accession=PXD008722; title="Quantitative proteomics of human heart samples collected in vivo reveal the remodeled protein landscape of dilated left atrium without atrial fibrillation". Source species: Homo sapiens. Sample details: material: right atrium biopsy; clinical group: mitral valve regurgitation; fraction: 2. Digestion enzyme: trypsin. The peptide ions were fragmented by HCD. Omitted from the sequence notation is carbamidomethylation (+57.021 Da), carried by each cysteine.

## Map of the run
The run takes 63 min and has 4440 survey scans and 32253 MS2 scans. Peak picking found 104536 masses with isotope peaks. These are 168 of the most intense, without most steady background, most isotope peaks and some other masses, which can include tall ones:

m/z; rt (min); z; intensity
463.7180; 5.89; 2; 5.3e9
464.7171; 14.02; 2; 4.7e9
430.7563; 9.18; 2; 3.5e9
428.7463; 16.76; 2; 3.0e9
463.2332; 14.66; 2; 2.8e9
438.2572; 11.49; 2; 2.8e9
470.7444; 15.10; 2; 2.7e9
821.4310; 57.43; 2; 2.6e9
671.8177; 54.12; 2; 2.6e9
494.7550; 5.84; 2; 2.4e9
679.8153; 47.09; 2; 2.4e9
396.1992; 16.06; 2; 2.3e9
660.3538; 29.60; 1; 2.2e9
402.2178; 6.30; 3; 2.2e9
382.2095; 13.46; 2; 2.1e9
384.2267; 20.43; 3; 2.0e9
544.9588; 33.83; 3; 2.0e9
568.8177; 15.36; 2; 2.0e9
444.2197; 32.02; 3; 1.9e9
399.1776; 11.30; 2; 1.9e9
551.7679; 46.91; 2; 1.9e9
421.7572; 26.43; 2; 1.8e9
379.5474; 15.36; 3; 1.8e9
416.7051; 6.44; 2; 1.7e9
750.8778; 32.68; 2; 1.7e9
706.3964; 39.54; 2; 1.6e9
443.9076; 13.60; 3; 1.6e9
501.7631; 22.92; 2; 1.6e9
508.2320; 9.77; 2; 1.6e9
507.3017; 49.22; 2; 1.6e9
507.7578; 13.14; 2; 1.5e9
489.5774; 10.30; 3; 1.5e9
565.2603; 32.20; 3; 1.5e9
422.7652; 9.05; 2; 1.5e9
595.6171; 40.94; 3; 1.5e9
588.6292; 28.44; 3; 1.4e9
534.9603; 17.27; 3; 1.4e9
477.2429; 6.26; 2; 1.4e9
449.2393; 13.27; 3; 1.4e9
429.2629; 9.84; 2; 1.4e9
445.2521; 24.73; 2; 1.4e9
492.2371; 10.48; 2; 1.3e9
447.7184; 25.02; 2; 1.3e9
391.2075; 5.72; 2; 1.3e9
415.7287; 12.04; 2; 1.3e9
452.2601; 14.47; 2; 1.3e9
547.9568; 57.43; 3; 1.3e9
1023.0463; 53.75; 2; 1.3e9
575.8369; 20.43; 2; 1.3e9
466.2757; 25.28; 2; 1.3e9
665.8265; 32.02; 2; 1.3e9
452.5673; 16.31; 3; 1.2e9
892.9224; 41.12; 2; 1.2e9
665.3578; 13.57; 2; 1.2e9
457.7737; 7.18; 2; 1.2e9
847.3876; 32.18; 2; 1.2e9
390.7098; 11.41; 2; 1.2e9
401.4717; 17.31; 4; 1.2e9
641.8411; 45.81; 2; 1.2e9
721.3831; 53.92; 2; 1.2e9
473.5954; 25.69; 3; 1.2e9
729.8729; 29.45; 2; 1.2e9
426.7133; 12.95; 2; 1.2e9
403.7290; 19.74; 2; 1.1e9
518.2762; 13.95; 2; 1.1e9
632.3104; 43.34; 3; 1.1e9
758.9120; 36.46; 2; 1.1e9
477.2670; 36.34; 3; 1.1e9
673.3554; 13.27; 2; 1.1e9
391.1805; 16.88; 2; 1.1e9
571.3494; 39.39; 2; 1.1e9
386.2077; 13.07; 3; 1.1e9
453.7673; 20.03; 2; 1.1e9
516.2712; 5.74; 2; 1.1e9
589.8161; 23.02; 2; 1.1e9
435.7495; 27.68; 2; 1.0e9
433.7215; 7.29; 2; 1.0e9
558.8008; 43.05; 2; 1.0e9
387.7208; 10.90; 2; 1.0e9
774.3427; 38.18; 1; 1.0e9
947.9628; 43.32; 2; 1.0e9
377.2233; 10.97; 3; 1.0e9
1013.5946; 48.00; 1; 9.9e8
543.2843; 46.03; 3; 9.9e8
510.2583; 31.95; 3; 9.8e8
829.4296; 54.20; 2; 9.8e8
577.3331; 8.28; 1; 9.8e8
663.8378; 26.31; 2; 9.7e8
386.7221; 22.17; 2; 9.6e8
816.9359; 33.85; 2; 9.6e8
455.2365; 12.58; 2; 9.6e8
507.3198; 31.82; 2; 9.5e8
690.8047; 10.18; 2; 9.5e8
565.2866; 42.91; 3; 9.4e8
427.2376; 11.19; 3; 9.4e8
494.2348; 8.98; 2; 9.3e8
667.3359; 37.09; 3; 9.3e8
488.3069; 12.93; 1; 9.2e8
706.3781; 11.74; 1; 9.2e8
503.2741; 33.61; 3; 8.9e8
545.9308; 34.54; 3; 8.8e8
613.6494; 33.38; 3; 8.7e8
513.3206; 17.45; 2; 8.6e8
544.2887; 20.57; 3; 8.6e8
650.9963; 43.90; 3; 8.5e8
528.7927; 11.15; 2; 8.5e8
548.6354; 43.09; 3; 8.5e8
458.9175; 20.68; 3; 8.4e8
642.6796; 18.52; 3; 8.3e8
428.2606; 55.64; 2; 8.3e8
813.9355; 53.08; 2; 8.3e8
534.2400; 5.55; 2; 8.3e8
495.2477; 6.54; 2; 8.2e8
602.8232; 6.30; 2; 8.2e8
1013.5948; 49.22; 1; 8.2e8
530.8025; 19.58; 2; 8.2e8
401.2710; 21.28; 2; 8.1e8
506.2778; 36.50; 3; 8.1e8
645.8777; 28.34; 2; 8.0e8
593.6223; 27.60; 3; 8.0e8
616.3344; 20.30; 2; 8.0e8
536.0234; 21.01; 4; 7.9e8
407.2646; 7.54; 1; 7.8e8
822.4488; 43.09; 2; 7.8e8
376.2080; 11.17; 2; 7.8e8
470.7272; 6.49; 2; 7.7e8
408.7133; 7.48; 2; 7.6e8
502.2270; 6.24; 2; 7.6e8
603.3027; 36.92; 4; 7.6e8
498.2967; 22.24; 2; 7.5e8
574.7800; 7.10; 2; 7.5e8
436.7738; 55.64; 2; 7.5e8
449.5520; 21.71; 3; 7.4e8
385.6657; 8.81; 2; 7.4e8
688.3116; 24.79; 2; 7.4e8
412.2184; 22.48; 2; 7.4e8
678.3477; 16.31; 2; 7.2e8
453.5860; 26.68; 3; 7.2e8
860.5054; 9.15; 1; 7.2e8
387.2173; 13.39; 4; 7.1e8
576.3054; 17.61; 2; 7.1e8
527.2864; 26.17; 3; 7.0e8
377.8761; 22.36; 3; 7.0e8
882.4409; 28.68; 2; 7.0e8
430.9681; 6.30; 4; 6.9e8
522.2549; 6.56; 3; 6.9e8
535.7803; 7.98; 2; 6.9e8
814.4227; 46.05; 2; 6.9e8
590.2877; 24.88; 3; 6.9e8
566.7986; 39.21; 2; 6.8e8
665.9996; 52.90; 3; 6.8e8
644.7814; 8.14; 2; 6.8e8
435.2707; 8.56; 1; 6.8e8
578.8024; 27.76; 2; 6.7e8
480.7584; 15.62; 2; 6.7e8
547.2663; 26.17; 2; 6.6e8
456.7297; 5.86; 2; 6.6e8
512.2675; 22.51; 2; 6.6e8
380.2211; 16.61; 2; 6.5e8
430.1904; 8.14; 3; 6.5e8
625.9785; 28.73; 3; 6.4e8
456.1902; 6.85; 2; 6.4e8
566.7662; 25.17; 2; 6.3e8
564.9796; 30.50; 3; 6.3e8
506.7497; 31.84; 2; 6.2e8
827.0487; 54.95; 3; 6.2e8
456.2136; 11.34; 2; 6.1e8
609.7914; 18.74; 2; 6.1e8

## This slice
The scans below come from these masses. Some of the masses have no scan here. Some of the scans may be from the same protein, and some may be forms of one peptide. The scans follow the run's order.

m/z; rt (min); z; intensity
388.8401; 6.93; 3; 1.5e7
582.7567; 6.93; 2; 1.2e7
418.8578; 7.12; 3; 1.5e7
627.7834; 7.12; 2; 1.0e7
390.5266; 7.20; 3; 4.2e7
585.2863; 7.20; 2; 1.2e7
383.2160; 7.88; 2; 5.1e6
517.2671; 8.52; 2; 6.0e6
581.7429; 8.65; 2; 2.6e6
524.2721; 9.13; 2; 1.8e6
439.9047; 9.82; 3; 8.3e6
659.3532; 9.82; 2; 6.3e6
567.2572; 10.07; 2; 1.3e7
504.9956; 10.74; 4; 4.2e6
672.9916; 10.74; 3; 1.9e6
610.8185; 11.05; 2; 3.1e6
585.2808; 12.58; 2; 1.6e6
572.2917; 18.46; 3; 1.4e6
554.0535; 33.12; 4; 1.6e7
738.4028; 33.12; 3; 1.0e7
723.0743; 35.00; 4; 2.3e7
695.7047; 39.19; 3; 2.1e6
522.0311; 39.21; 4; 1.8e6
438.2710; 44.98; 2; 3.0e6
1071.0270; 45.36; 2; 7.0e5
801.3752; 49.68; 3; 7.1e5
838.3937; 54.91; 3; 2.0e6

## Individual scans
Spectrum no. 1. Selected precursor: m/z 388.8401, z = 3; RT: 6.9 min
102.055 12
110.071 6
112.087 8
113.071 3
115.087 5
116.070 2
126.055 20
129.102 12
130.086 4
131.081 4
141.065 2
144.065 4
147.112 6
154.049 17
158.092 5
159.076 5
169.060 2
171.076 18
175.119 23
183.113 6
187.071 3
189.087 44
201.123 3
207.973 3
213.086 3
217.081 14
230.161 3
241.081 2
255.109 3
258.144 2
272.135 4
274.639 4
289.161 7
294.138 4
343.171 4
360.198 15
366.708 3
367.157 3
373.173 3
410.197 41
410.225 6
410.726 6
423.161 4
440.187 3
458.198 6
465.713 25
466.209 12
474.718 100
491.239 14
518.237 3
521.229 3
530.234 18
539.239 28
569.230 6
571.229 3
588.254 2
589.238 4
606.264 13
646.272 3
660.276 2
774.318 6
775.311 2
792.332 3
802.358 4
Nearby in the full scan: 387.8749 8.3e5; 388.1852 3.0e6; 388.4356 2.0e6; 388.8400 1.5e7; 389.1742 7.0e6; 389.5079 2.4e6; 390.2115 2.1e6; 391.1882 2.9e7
Peptide: SEEGRDMANR - almost certain
Protein: Rho-related GTP-binding protein RhoC (RHOC, P08134)
Labelled peaks: 102.055 Imm-E | 112.087 Imm-R-17 | 158.092 y1-17 | 159.076 int(EG-28) | 169.060 int(EG-18) | 175.119 y1 | 187.071 int(EG) | 189.087 a2 | 217.081 b2 | 272.135 y2-17 | 289.161 y2 | 343.171 y3-17 | 360.198 y3 | 373.173 y6-17^2 | 410.197 y7^2 | 458.198 int(EGRD) | 465.713 y8-18^2 | 466.209 y8-17^2 | 474.718 y8^2 | 491.239 y4 | 530.234 y9-18^2 | 539.239 y9^2 | 588.254 y5-18 | 589.238 y5-17 | 606.264 y5 | 802.358 y7-17

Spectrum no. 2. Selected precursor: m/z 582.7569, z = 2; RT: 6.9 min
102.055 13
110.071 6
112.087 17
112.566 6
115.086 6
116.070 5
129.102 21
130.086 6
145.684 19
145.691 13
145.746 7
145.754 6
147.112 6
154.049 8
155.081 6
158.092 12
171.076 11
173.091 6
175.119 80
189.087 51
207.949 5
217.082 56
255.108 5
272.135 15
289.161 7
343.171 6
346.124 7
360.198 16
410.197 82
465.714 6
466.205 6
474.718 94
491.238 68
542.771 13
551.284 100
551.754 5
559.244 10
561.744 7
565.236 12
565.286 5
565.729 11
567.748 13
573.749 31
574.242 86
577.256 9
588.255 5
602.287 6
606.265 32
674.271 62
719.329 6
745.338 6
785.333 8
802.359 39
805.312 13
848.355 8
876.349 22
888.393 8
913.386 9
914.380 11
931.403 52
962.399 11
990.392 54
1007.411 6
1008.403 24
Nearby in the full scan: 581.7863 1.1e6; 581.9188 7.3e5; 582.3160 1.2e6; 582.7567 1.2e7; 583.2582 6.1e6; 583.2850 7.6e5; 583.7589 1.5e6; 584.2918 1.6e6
The same neutral mass as scan 1, at another charge and at about the same time. The peaks in common include scan 1's b2, y1, y2, y3, y4, y5, y7^2 and y8^2.
Peptide: SEEGRDMANR - almost certain
Protein: Rho-related GTP-binding protein RhoC (RHOC, P08134)
Labelled peaks: 102.055 Imm-E | 112.087 Imm-R-17 | 158.092 y1-17 | 175.119 y1 | 189.087 a2 | 217.082 b2 | 272.135 y2-17 | 289.161 y2 | 343.171 y3-17 | 346.124 b3 | 360.198 y3 | 410.197 y7^2 | 465.714 y8-18^2 | 466.205 y8-17^2 | 474.718 y8^2 | 491.238 y4 | 559.244 b5 | 573.749 precursor-18^2 | 574.242 precursor-17^2 | 588.255 y5-18 | 606.265 y5 | 674.271 b6 | 745.338 y6-17 | 802.359 y7-17 | 805.312 b7 | 848.355 a8 | 876.349 b8 | 931.403 y8-17 | 962.399 a9 | 990.392 b9

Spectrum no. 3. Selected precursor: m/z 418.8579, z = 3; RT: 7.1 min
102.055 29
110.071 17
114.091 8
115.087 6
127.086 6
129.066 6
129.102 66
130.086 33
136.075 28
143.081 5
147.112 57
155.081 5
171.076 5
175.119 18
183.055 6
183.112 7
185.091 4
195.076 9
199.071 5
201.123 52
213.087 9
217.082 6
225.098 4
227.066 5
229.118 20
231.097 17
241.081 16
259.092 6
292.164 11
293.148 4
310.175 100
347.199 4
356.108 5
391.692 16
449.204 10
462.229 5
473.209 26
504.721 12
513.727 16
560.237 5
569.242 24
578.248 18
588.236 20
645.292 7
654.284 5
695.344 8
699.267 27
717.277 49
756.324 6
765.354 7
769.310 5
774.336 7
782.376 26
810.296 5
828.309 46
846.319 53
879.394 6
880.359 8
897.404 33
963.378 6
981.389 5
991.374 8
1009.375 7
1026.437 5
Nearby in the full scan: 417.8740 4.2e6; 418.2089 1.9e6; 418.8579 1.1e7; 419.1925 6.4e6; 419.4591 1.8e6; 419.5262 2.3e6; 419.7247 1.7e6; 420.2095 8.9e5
Peptide: VEEDSNRDYK - almost certain
Protein: Protein phosphatase 1 regulatory subunit 12B (PPP1R12B, O60237)
Labelled peaks: 102.055 Imm-E | 129.102 y1-18 | 130.086 y1-17 | 136.075 Imm-Y | 147.112 y1 | 201.123 a2 | 229.118 b2 | 231.097 int(EE-28) | 241.081 int(EE-18) | 259.092 int(EE) | 292.164 y2-18 | 293.148 y2-17 | 310.175 y2 | 391.692 y6^2 | 449.204 y7^2 | 473.209 int(DSNR) | 504.721 y8-18^2 | 513.727 y8^2 | 569.242 y9-18^2 | 578.248 y9^2 | 695.344 y5 | 765.354 y6-17 | 782.376 y6 | 879.394 y7-18 | 897.404 y7 | 1026.437 y8

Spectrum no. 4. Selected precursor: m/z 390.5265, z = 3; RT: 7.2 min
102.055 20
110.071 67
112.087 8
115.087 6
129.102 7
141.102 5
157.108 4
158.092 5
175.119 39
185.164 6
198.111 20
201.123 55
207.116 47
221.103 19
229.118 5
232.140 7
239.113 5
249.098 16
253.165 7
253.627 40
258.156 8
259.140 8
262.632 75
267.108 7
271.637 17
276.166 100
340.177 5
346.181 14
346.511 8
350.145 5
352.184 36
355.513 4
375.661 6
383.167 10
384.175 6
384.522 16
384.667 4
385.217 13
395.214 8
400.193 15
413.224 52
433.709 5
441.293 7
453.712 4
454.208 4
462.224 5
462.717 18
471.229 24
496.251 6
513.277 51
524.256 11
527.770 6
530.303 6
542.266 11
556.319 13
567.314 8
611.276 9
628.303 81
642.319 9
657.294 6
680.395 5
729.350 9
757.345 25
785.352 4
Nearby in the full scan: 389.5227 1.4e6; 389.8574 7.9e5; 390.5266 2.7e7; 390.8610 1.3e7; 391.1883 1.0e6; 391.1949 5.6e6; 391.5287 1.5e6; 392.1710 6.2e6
Peptide: DLRQDEHTR - almost certain
Protein: Rho-related GTP-binding protein RhoC (RHOC, P08134)
Labelled peaks: 102.055 Imm-E | 110.071 Imm-H | 112.087 Imm-R-17 | 157.108 y1-18 | 158.092 y1-17 | 175.119 y1 | 198.111 y3-18^2 | 201.123 a2 | 207.116 y3^2 | 221.103 int(HT-18) | 229.118 b2 | 239.113 int(HT) | 249.098 int(EH-18) | 258.156 y2-18 | 259.140 y2-17 | 262.632 y4-18^2 | 267.108 int(EH) | 271.637 y4^2 | 276.166 y2 | 352.184 y8^3 | 384.175 y6-18^2 | 384.522 precursor-18^3 | 384.667 y6-17^2 | 385.217 b3 | 395.214 y3-18 | 400.193 int(RQD) | 413.224 y3 | 462.224 y7-18^2 | 462.717 y7-17^2 | 471.229 y7^2 | 496.251 b4-17 | 513.277 b4 | 524.256 y4-18 | 527.770 y8^2 | 542.266 y4 | 611.276 b5-17 | 628.303 b5 | 657.294 y5 | 729.350 a6 | 757.345 b6 | 785.352 y6

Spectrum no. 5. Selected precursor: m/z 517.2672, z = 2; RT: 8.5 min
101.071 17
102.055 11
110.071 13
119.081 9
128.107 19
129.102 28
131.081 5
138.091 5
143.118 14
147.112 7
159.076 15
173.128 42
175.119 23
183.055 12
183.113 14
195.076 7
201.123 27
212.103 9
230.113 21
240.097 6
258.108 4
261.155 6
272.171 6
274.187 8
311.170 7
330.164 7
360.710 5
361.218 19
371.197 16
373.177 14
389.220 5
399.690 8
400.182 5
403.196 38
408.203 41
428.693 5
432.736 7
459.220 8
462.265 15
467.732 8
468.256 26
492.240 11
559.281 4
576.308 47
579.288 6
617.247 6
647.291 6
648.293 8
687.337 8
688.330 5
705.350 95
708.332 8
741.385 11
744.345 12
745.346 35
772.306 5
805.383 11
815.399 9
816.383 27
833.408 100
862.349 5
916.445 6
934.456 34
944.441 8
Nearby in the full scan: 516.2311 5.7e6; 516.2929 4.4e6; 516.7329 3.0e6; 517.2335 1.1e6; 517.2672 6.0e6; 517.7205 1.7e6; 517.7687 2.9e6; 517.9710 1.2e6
Peptide: VTQENTSVR - almost certain
Protein: Unconventional myosin-XVIIIb (MYO18B, Q8IUG5)
Labelled peaks: 101.071 Imm-Q | 102.055 Imm-E | 173.128 a2 | 175.119 y1 | 183.113 b2-18 | 201.123 b2 | 212.103 int(TQ-18) | 230.113 int(TQ) | 240.097 int(QE-18) | 258.108 int(QE) | 274.187 y2 | 311.170 b3-18 | 361.218 y3 | 408.203 y7-18^2 | 459.220 y8-17^2 | 462.265 y4 | 467.732 y8^2 | 559.281 y5-17 | 576.308 y5 | 687.337 y6-18 | 688.330 y6-17 | 705.350 y6 | 815.399 y7-18 | 816.383 y7-17 | 833.408 y7 | 916.445 y8-18 | 934.456 y8

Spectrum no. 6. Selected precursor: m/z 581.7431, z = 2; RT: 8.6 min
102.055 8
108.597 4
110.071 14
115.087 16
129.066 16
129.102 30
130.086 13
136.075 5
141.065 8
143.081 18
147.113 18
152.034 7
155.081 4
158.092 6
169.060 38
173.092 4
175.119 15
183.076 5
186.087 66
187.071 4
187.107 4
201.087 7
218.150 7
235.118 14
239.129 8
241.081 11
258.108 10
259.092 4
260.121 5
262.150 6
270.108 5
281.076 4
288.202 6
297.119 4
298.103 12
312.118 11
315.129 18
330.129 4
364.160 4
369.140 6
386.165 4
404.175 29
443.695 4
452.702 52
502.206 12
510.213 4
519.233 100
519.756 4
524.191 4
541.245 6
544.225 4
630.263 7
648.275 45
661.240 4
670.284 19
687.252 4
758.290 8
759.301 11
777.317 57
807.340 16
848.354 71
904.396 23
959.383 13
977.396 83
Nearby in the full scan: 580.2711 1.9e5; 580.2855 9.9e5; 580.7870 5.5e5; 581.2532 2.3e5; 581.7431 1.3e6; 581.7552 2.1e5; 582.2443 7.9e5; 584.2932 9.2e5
Peptide: GQEAEEPCSR - almost certain
Protein: Unconventional myosin-XVIIIb (MYO18B, Q8IUG5)
Labelled peaks: 102.055 Imm-E | 158.092 a2 | 169.060 b2-17 | 173.092 int(EA-28) | 175.119 y1 | 183.076 int(EA-18) | 186.087 b2 | 201.087 int(EA) | 241.081 int(EE-18) | 258.108 int(QE) | 259.092 int(EE) | 262.150 y2 | 297.119 b3-18 | 298.103 b3-17 | 312.118 int(EAE-18) | 315.129 b3 | 330.129 int(EAE) | 369.140 b4-17 | 386.165 b4 | 502.206 y4-17 | 519.233 y4 | 544.225 y9-18^2 | 630.263 y5-18 | 648.275 y5 | 759.301 y6-18 | 777.317 y6 | 848.354 y7 | 959.383 y8-18 | 977.396 y8

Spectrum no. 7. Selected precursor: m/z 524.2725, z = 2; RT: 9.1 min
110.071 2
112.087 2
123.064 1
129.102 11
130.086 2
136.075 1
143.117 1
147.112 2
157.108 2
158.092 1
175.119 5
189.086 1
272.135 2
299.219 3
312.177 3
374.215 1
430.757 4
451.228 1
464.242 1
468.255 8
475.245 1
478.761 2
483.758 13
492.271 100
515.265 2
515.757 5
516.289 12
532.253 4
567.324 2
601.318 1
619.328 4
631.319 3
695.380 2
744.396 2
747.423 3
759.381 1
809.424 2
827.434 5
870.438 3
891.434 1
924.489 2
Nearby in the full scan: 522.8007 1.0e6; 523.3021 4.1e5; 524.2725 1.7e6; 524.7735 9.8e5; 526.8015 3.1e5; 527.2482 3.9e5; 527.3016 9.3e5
Peptide: RM(+15.99)IDVQNR - almost certain
Protein: GDP-L-fucose synthase (GFUS, Q13630)
Labelled peaks: 112.087 Imm-R-17 | 157.108 y1-18 | 158.092 y1-17 | 175.119 y1 | 272.135 y2-17 | 468.255 b4-64 | 492.271 precursor-64^2 | 515.265 precursor-18^2 | 515.757 precursor-17^2 | 516.289 y4 | 532.253 b4 | 567.324 b5-64 | 631.319 b5 | 695.380 b6-64 | 744.396 y6 | 759.381 b6 | 809.424 b7-64 | 827.434 y7-64 | 891.434 y7

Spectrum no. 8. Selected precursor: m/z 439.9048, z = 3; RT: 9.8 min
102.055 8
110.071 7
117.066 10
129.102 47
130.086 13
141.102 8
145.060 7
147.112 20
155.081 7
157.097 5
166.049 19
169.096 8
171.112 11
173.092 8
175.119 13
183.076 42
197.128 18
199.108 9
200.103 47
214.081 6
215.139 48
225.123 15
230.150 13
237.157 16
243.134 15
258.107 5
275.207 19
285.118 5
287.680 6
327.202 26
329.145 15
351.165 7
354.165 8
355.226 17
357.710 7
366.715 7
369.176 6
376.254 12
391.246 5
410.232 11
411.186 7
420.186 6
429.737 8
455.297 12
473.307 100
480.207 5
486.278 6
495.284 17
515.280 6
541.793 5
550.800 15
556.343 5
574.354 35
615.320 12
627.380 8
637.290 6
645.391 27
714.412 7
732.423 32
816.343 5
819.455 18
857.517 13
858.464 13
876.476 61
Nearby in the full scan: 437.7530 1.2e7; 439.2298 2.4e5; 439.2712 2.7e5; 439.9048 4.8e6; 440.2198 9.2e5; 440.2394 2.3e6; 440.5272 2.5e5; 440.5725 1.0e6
Peptide: AQELGSSATPTKK - almost certain
Protein: Unconventional myosin-XVIIIb (MYO18B, Q8IUG5)
Labelled peaks: 102.055 Imm-E | 117.066 int(GS-28) | 129.102 y1-18 | 130.086 y1-17 | 145.060 int(GS) | 147.112 y1 | 155.081 int(AT-18) | 171.112 int(LG) | 173.092 int(AT) | 183.076 b2-17 | 199.108 int(TP) | 200.103 b2 | 215.139 int(EL-28) | 225.123 int(EL-18) | 230.150 int(TK) | 237.157 y4^2 | 243.134 int(EL) | 258.107 int(QE) | 275.207 y2 | 287.680 y5^2 | 327.202 int(PTK) | 329.145 b3 | 357.710 y7-18^2 | 366.715 y7^2 | 376.254 y3 | 410.232 y8^2 | 429.737 y9-18^2 | 455.297 y4-18 | 473.307 y4 | 486.278 y10-18^2 | 495.284 y10^2 | 550.800 y11-18^2 | 556.343 y5-18 | 574.354 y5 | 615.320 y12-17^2 | 627.380 y6-18 | 645.391 y6 | 714.412 y7-18 | 732.423 y7 | 819.455 y8 | 858.464 y9-18 | 876.476 y9

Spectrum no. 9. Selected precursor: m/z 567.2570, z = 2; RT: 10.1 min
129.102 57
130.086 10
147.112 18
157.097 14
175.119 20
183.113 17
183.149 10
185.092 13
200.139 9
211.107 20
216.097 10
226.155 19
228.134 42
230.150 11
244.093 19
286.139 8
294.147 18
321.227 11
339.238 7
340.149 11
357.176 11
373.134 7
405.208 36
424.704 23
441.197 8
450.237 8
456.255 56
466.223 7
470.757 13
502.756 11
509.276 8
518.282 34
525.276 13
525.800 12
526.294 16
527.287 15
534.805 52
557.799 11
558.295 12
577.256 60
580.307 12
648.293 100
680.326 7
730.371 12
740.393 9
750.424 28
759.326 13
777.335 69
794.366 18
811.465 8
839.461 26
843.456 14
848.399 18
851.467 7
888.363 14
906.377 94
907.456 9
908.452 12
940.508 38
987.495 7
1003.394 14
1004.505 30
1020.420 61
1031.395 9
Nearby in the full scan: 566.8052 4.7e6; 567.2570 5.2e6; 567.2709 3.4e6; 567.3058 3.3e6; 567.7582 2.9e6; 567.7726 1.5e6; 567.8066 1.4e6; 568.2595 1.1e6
Peptide: INEEAGDTER - almost certain
Protein: Unconventional myosin-XVIIIb (MYO18B, Q8IUG5)
Labelled peaks: 175.119 y1 | 200.139 a2 | 211.107 b2-17 | 216.097 int(NE-28) | 228.134 b2 | 244.093 int(NE) | 340.149 b3-17 | 357.176 b3 | 373.134 int(NEE) | 405.208 y3 | 577.256 y5 | 648.293 y6 | 759.326 y7-18 | 777.335 y7 | 888.363 y8-18 | 906.377 y8 | 1003.394 y9-17 | 1020.420 y9
Probable second peptide in the scan: KPLNTEGVM(+15.99)K (2+, m/z 566.80): 147.112 y1 | 226.155 b2 | 294.147 y2 | 339.238 b3 | 450.237 y4 | 680.326 y6 | 740.393 b7 | 794.366 y7 | 839.461 b8 | 907.456 y8 | 1004.505 y9

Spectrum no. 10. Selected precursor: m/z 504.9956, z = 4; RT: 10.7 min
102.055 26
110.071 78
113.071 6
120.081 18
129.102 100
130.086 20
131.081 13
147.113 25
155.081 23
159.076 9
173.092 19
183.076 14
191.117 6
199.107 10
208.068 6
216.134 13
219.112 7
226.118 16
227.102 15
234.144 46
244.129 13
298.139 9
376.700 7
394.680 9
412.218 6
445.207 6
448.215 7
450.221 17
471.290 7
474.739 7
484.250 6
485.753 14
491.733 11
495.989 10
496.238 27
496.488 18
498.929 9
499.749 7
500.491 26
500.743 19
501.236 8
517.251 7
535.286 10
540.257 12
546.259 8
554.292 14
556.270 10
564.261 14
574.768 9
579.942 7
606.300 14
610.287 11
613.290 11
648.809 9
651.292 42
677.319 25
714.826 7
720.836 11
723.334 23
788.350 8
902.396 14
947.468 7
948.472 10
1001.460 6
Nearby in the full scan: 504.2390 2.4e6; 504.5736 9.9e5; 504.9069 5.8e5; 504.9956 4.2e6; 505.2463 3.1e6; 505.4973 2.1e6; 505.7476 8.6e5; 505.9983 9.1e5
Peptide: EADKKPEAFVNHSNSESK - almost certain
Protein: Protein phosphatase 1 regulatory subunit 12B (PPP1R12B, O60237)
Labelled peaks: 102.055 a1 | 110.071 Imm-H | 120.081 Imm-F | 129.102 y1-18 | 130.086 y1-17 | 147.113 y1 | 173.092 a2 | 183.076 b2-18 | 191.117 int(AF-28) | 199.107 int(PE-28) | 216.134 y2-18 | 219.112 int(AF) | 227.102 int(PE) | 234.144 y2 | 244.129 int(DK) | 298.139 int(PEA) | 394.680 y7^2 | 445.207 int(PEAF) | 450.221 y4 | 499.749 b9-18^2 | 500.491 precursor-18^4 | 500.743 precursor-17^4 | 501.236 y9^2 | 554.292 b5-18 | 564.261 y5 | 574.768 y10^2 | 606.300 y16^3 | 610.287 y11^2 | 651.292 y6 | 714.826 y13-17^2 | 723.334 y13^2 | 788.350 y7 | 902.396 y8 | 1001.460 y9

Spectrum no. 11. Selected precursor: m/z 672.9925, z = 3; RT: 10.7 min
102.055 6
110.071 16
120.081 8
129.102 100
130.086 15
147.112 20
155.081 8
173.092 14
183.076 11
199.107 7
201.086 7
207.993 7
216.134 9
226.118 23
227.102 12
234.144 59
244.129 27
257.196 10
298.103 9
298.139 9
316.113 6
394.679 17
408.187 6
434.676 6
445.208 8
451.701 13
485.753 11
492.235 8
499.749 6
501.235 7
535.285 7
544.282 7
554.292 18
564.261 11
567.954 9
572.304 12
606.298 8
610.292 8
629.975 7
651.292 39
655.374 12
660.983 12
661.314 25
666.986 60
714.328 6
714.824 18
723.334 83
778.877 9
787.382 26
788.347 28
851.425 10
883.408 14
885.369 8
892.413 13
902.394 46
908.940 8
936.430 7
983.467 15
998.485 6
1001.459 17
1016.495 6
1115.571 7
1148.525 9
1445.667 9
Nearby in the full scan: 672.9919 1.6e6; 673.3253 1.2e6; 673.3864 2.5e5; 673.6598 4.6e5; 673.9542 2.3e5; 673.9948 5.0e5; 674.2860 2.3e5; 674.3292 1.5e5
The same neutral mass as scan 10, at another charge and at about the same time. Shared peaks include scan 10's y7, y7^2, y8, y9, y9^2, y11^2, y13^2 and y16^3.
Peptide: EADKKPEAFVNHSNSESK - almost certain
Protein: Protein phosphatase 1 regulatory subunit 12B (PPP1R12B, O60237)
Labelled peaks: 102.055 a1 | 110.071 Imm-H | 120.081 Imm-F | 129.102 y1-18 | 130.086 y1-17 | 147.112 y1 | 173.092 a2 | 183.076 b2-18 | 199.107 int(PE-28) | 201.086 b2 | 216.134 y2-18 | 227.102 int(PE) | 234.144 y2 | 244.129 int(DK) | 257.196 int(KK) | 298.103 b3-18 | 298.139 int(PEA) | 316.113 b3 | 394.679 y7^2 | 445.208 int(PEAF) | 451.701 y8^2 | 499.749 b9-18^2 | 501.235 y9^2 | 554.292 b5-18 | 564.261 y5 | 567.954 y15^3 | 572.304 b5 | 606.298 y16^3 | 610.292 y11^2 | 629.975 y17^3 | 651.292 y6 | 666.986 precursor-18^3 | 714.328 y13-18^2 | 714.824 y13-17^2 | 723.334 y13^2 | 787.382 y14^2 | 788.347 y7 | 851.425 y15^2 | 883.408 b16-18^2 | 885.369 y8-17 | 892.413 b16^2 | 902.394 y8 | 908.940 y16^2 | 998.485 b9-18 | 1001.459 y9 | 1016.495 b9 | 1115.571 b10 | 1148.525 y10 | 1445.667 y13

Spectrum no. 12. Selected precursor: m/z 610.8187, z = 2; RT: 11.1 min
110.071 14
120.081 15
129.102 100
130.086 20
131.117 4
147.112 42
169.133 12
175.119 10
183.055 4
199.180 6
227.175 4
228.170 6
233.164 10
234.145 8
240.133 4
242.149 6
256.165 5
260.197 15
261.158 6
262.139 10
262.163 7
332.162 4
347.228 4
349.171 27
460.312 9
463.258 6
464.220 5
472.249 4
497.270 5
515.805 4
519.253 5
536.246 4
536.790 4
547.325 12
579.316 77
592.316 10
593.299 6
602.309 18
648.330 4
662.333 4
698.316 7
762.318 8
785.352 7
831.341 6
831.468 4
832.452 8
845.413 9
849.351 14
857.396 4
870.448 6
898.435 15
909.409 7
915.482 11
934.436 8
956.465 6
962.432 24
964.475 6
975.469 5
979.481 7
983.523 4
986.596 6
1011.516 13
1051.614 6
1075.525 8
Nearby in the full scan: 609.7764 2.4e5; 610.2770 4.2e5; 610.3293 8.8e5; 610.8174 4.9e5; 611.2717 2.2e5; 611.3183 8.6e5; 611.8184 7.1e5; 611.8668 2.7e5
Peptide: none found

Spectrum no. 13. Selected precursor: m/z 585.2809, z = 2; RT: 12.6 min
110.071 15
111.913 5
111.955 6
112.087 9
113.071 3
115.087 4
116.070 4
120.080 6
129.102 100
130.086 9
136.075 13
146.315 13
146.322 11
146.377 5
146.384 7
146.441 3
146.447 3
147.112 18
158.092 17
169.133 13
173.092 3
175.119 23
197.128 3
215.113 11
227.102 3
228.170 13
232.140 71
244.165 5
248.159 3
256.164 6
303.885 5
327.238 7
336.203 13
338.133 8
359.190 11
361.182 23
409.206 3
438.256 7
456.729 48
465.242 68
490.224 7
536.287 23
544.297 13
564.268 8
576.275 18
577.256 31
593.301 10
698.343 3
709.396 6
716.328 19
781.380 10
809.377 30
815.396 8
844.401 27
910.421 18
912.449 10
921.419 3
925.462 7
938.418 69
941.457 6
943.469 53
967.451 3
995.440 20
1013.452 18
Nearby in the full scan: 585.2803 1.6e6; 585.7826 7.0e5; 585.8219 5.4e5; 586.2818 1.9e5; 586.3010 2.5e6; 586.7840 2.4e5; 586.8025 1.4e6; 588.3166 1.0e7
Peptide: (-17.03)-QEPVRSEEGR - almost certain
Protein: Rho-related GTP-binding protein RhoC (RHOC, P08134)
Labelled peaks: 112.087 Imm-R-17 | 158.092 y1-17 | 169.133 int(PV-28) | 175.119 y1 | 197.128 int(PV) | 215.113 y2-17 | 227.102 int(EP) | 232.140 y2 | 338.133 b3 | 361.182 y3 | 456.729 y8-17^2 | 465.242 y8^2 | 490.224 y4 | 576.275 precursor-18^2 | 577.256 y5 | 593.301 b5 | 698.343 int(PVRSEE) | 716.328 y6-17 | 781.380 a7 | 809.377 b7 | 815.396 y7-17 | 910.421 a8 | 912.449 y8-17 | 938.418 b8 | 967.451 a9 | 995.440 b9

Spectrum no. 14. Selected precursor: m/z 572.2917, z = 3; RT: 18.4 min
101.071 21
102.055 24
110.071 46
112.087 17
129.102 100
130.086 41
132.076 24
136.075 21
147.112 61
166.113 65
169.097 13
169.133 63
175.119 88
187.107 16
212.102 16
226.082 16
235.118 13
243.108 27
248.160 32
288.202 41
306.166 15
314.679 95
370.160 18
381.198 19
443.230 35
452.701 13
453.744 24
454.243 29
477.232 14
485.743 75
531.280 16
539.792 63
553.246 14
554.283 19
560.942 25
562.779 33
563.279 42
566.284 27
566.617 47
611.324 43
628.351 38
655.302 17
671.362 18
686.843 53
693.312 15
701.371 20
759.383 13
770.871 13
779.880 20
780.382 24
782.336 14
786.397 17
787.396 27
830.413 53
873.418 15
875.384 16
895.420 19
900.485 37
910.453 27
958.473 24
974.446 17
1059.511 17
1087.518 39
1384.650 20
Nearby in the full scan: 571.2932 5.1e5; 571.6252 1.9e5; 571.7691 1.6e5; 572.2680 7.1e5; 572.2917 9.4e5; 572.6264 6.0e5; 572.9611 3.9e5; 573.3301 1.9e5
Peptide: WRGSLTEQEPAERR - almost certain
Protein: Protein phosphatase 1 regulatory subunit 12B (PPP1R12B, O60237)
Labelled peaks: 101.071 Imm-Q | 102.055 Imm-E | 112.087 Imm-R-17 | 166.113 y2^2 | 175.119 y1 | 235.118 b4-18^2 | 306.166 y5-17^2 | 314.679 y5^2 | 443.230 y7^2 | 454.243 int(PAER) | 566.284 precursor-18^3 | 566.617 precursor-17^3 | 611.324 y5-17 | 628.351 y5 | 686.843 y12^2 | 701.371 b6 | 770.871 b13^2 | 830.413 b7 | 958.473 b8 | 1087.518 b9 | 1384.650 b12

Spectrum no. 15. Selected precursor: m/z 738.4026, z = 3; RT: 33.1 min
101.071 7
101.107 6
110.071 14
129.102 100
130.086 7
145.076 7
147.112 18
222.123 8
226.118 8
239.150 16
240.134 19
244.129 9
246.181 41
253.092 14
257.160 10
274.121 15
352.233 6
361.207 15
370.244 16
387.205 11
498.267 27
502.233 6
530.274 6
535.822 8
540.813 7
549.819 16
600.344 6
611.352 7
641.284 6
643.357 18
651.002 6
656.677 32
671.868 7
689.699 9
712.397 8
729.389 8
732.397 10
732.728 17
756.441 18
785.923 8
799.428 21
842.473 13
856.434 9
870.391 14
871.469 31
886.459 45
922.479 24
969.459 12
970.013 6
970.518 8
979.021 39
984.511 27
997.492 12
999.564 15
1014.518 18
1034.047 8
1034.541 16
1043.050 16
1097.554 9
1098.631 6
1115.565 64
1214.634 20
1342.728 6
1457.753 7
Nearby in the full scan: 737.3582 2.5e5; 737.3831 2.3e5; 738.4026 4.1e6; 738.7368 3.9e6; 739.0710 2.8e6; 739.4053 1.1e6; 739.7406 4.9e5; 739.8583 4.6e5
Peptide: KQICILDKVTQSSTIHDVK - almost certain
Protein: Trans-2,3-enoyl-CoA reductase-like (TECRL, Q5HYJ1)
Labelled peaks: 101.071 Imm-Q | 101.107 a1 | 110.071 Imm-H | 129.102 y1-18 | 130.086 y1-17 | 147.112 y1 | 239.150 b2-18 | 240.134 b2-17 | 244.129 int(DK) | 246.181 y2 | 253.092 int(HD) | 257.160 b2 | 274.121 int(IC) | 352.233 b3-18 | 361.207 y3 | 370.244 b3 | 387.205 int(ICI) | 498.267 y4 | 502.233 int(CILD) | 530.274 b4 | 540.813 b9-18^2 | 549.819 b9^2 | 600.344 b10^2 | 611.352 y5 | 643.357 b5 | 671.868 y12^2 | 712.397 y6 | 732.397 precursor-18^3 | 732.728 precursor-17^3 | 756.441 b6 | 785.923 y14^2 | 799.428 y7 | 871.469 b7 | 886.459 y8 | 922.479 y16^2 | 970.013 y17-18^2 | 970.518 y17-18^2 13C | 979.021 y17^2 | 984.511 b17^2 | 997.492 y9-17 | 999.564 b8 | 1014.518 y9 | 1034.047 b18^2 | 1034.541 y18-17^2 | 1043.050 y18^2 | 1097.554 y10-18 | 1098.631 b9 | 1115.565 y10 | 1214.634 y11 | 1342.728 y12 | 1457.753 y13

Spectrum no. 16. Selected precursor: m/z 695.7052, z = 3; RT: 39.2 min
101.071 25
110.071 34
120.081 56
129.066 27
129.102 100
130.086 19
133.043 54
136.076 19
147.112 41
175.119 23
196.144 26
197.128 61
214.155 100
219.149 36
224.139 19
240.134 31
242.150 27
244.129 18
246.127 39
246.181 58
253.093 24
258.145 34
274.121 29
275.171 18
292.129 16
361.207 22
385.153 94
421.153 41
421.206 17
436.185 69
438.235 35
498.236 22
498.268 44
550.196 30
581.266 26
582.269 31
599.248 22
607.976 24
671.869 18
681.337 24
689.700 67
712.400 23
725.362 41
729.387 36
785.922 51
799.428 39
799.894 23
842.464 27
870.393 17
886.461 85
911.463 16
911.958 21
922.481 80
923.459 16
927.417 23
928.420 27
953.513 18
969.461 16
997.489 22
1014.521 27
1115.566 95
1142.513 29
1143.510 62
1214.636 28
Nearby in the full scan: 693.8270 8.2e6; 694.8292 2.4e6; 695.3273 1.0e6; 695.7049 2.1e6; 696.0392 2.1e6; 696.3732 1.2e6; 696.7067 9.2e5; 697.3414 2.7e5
Against scan 15, this peptide measures about 128.09 Da lighter. The peaks in common include scan 15's y7, y8, y9, y10, y11, y12^2, y14^2 and y16^2. Shifted by that mass: that scan's b3 to 242.150 (b2 here).
Peptide: QICILDKVTQSSTIHDVK - almost certain
Protein: Trans-2,3-enoyl-CoA reductase-like (TECRL, Q5HYJ1)
Labelled peaks: 101.071 a1 | 110.071 Imm-H | 129.102 y1-18 | 130.086 y1-17 | 133.043 Imm-C(cam) | 147.112 y1 | 214.155 a2 | 224.139 b2-18 | 242.150 b2 | 244.129 int(DK) | 246.127 int(IC-28) | 246.181 y2 | 253.093 int(HD) | 274.121 int(IC) | 361.207 y3 | 385.153 b3-17 | 498.236 b4-17 | 498.268 y4 | 671.869 y12^2 | 689.700 precursor-18^3 | 712.400 y6 | 725.362 b6-18 | 729.387 y13^2 | 785.922 y14^2 | 799.428 y7 | 842.464 y15^2 | 886.461 y8 | 911.463 b16-18^2 | 911.958 b16-17^2 | 922.481 y16^2 | 953.513 b8-17 | 997.489 y9-17 | 1014.521 y9 | 1115.566 y10 | 1214.636 y11

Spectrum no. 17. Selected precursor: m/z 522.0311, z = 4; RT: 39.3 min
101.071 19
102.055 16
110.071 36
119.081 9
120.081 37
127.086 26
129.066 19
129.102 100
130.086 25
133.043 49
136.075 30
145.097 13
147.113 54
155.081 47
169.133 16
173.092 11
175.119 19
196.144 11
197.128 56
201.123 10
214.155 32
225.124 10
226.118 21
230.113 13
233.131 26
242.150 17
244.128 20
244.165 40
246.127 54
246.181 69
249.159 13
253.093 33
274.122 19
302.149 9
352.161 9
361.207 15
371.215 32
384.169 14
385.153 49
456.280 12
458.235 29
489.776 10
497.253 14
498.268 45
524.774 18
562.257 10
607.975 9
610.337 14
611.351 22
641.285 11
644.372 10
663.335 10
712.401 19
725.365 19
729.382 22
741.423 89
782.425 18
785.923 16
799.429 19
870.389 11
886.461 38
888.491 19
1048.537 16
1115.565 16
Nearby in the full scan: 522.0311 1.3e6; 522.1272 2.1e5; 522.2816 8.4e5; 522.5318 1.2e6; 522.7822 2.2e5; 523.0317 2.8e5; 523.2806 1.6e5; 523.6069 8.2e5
The same neutral mass as scan 16, at another charge and at about the same time. Recurring here: scan 16's y3, y4, y6, y7, y8, y10, y13^2 and y14^2.
Peptide: QICILDKVTQSSTIHDVK - almost certain
Protein: Trans-2,3-enoyl-CoA reductase-like (TECRL, Q5HYJ1)
Labelled peaks: 101.071 a1 | 110.071 Imm-H | 129.102 y1-18 | 130.086 y1-17 | 133.043 Imm-C(cam) | 147.113 y1 | 214.155 a2 | 225.124 b2-17 | 242.150 b2 | 246.181 y2 | 352.161 int(HDV) | 361.207 y3 | 384.169 b3-18 | 385.153 b3-17 | 456.280 int(LDKV) | 497.253 b4-18 | 498.268 y4 | 610.337 b5-18 | 611.351 y5 | 712.401 y6 | 725.365 b6-18 | 729.382 y13^2 | 785.923 y14^2 | 799.429 y7 | 886.461 y8 | 1115.565 y10

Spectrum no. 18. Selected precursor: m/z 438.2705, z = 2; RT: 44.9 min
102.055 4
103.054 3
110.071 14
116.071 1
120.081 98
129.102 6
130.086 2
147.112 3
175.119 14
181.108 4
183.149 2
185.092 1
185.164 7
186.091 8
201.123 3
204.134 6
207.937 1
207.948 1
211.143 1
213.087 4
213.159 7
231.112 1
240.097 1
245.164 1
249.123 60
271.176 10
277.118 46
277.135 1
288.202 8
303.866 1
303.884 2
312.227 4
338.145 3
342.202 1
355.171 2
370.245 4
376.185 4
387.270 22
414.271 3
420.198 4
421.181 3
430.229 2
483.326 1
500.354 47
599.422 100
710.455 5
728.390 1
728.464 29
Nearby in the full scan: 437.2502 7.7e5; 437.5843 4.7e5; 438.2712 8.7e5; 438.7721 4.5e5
Peptide: FEVLVIR - almost certain
Protein: Unconventional myosin-XVIIIb (MYO18B, Q8IUG5)
Labelled peaks: 102.055 Imm-E | 120.081 Imm-F | 175.119 y1 | 185.164 int(VL-28) | 213.159 int(VL) | 249.123 a2 | 271.176 y2-17 | 277.118 b2 | 288.202 y2 | 312.227 int(VLV) | 342.202 int(EVL) | 370.245 y3-17 | 376.185 b3 | 387.270 y3 | 483.326 y4-17 | 500.354 y4 | 599.422 y5 | 710.455 y6-18 | 728.464 y6

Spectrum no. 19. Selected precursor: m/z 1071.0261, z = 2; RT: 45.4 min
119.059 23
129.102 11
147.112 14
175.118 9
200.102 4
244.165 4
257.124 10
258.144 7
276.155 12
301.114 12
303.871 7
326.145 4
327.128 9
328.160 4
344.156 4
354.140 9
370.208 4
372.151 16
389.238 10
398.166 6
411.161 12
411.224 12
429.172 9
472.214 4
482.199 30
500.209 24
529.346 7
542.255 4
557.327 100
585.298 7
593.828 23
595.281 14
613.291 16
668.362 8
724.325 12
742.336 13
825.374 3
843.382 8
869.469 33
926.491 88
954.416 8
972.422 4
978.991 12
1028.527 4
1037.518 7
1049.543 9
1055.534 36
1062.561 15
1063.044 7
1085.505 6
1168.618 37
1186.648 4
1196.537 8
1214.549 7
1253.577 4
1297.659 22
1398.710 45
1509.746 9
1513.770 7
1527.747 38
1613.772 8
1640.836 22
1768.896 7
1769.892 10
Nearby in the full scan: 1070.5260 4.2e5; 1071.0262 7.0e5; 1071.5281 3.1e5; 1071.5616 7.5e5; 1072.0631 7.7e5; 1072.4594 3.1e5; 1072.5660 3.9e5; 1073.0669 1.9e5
Peptide: AGDGAGALETELEGPSQPALEK picked at isotope +1 - almost certain
Protein: Unconventional myosin-XVIIIb (MYO18B, Q8IUG5)
Labelled peaks: 129.102 y1-18 | 147.112 y1 | 200.102 int(AGA) | 257.124 int(GAGA) | 258.144 y2-18 | 276.155 y2 | 301.114 b4 | 344.156 a5 | 354.140 b5-18 | 372.151 b5 | 389.238 y3 | 411.161 b6-18 | 411.224 int(PALE) | 429.172 b6 | 472.214 a7 | 482.199 b7-18 | 500.209 b7 | 557.327 y5 | 585.298 a8 | 595.281 b8-18 | 613.291 b8 | 668.362 y6-17 | 724.325 b9-18 | 742.336 b9 | 825.374 b10-18 | 843.382 b10 | 869.469 y8 | 926.491 y9 | 954.416 b11-18 | 972.422 b11 | 1037.518 y10-18 | 1055.534 y10 | 1085.505 b12 | 1168.618 y11 | 1196.537 b13-18 | 1214.549 b13 | 1297.659 y12 | 1398.710 y13 | 1509.746 y14-18 | 1527.747 y14 | 1640.836 y15 | 1768.896 y17 | 1769.892 y17 13C

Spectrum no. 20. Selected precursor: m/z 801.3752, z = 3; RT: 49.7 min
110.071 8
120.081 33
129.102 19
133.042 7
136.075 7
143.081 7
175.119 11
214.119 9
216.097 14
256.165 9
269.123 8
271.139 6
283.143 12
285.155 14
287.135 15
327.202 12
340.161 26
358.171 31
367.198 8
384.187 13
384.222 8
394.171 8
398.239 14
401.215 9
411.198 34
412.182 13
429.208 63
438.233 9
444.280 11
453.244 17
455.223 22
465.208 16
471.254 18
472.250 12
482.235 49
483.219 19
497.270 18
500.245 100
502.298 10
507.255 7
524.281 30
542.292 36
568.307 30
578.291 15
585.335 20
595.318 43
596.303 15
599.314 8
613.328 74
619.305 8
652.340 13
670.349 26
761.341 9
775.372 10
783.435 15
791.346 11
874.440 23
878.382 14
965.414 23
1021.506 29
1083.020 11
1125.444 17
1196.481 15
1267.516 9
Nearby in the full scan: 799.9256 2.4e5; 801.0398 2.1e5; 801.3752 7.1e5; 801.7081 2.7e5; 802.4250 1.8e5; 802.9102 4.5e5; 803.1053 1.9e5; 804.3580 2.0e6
Peptide: VRFEDGAVFLAACSSGDTDEVR picked at isotope +1 - almost certain
Protein: Protein phosphatase 1 regulatory subunit 12B (PPP1R12B, O60237)
Labelled peaks: 120.081 b2-17^2 | 133.042 Imm-C(cam) | 175.119 y1 | 256.165 int(LAA) | 429.208 b8-17^2 | 500.245 y4-18 | 619.305 y5 | 775.372 b7 | 791.346 y7 | 874.440 b8 | 878.382 y8 | 965.414 y9 | 1021.506 b9 | 1125.444 y10 | 1196.481 y11 | 1267.516 y12

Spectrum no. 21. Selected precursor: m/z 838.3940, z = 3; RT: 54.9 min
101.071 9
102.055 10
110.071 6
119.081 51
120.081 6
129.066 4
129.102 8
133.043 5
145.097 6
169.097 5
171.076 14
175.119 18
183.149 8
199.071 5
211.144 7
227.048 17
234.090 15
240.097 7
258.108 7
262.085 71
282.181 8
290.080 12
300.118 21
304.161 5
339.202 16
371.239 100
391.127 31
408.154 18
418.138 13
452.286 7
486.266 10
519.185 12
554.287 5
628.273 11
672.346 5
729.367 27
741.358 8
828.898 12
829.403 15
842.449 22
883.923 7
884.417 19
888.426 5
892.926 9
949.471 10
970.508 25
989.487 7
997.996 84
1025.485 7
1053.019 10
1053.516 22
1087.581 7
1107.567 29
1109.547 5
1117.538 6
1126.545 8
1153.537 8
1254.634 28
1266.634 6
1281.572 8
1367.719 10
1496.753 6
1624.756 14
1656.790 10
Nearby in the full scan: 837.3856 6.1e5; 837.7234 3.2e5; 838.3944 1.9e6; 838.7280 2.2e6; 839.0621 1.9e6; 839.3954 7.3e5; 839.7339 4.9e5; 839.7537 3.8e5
Peptide: TCEQPLQCEIFHQLGWDPVR - almost certain
Protein: Unconventional myosin-XVIIIb (MYO18B, Q8IUG5)
Labelled peaks: 101.071 Imm-Q | 102.055 Imm-E | 110.071 Imm-H | 120.081 Imm-F | 133.043 Imm-C(cam) | 175.119 y1 | 183.149 int(PL-28) | 211.144 int(PL) | 234.090 a2 | 240.097 int(EQ-18) | 258.108 int(EQ) | 262.085 b2 | 290.080 int(CE) | 339.202 int(QPL) | 371.239 y3 | 391.127 b3 | 418.138 int(CEQ) | 486.266 y4 | 519.185 b4 | 554.287 y9^2 | 628.273 int(PLQCE) | 672.346 y5 | 729.367 y6 | 741.358 int(PLQCEI) | 828.898 y13^2 | 829.403 y13^2 13C | 842.449 y7 | 883.923 y14-18^2 | 884.417 y14-17^2 | 892.926 y14^2 | 949.471 y15^2 | 970.508 y8 | 989.487 y16-17^2 | 997.996 y16^2 | 1053.019 y17-18^2 | 1053.516 y17-17^2 | 1107.567 y9 | 1117.538 y18-18^2 | 1126.545 y18^2 | 1254.634 y10 | 1367.719 y11 | 1496.753 y12 | 1656.790 y13

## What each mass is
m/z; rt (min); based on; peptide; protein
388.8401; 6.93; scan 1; SEEGRDMANR; RHOC
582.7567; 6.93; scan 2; SEEGRDMANR; RHOC
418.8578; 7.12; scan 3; VEEDSNRDYK; PPP1R12B
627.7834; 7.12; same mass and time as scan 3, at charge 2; VEEDSNRDYK; PPP1R12B
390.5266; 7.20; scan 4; DLRQDEHTR; RHOC
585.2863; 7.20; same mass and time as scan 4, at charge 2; DLRQDEHTR; RHOC
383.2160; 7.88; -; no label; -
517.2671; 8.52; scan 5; VTQENTSVR; MYO18B
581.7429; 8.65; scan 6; GQEAEEPCSR; MYO18B
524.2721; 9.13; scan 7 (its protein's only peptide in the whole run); RM(+15.99)IDVQNR; GFUS (rests on one peptide)
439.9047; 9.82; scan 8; AQELGSSATPTKK; MYO18B
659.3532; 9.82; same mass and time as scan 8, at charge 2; AQELGSSATPTKK; MYO18B
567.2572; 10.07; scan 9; INEEAGDTER; MYO18B
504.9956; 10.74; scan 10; EADKKPEAFVNHSNSESK; PPP1R12B
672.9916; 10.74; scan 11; EADKKPEAFVNHSNSESK; PPP1R12B
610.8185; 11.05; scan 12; no label; -
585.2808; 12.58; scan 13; (-17.03)-QEPVRSEEGR; RHOC
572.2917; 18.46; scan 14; WRGSLTEQEPAERR; PPP1R12B
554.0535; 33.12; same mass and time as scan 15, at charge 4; KQICILDKVTQSSTIHDVK; TECRL
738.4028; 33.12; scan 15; KQICILDKVTQSSTIHDVK; TECRL
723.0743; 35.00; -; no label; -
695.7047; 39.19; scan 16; QICILDKVTQSSTIHDVK; TECRL
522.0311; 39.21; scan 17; QICILDKVTQSSTIHDVK; TECRL
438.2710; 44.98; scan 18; FEVLVIR; MYO18B
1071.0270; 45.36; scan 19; AGDGAGALETELEGPSQPALEK picked at isotope +1; MYO18B
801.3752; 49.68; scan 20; VRFEDGAVFLAACSSGDTDEVR picked at isotope +1; PPP1R12B
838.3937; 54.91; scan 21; TCEQPLQCEIFHQLGWDPVR; MYO18B

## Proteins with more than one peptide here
- Scans 1, 2, 4 and 13: 3 peptides of Rho-related GTP-binding protein RhoC (RHOC, P08134). These scans cover residues 120-128 and 136-150 of its 193 residues.
- Scans 3, 10, 11, 14 and 20: 4 peptides of Protein phosphatase 1 regulatory subunit 12B (PPP1R12B, O60237). These scans cover residues 26-39, 54-75, 379-396 and 874-883 of its 982 residues.
- Scans 5, 6, 8, 9, 18, 19 and 21: 7 peptides of Unconventional myosin-XVIIIb (MYO18B, Q8IUG5). These scans cover residues 128-140, 442-473, 1076-1095, 1630-1638, 1989-1995 and 2158-2167 of its 2567 residues.
- Scans 15, 16 and 17: 2 peptides of Trans-2,3-enoyl-CoA reductase-like (TECRL, Q5HYJ1). These scans cover residues 71-89 of its 363 residues.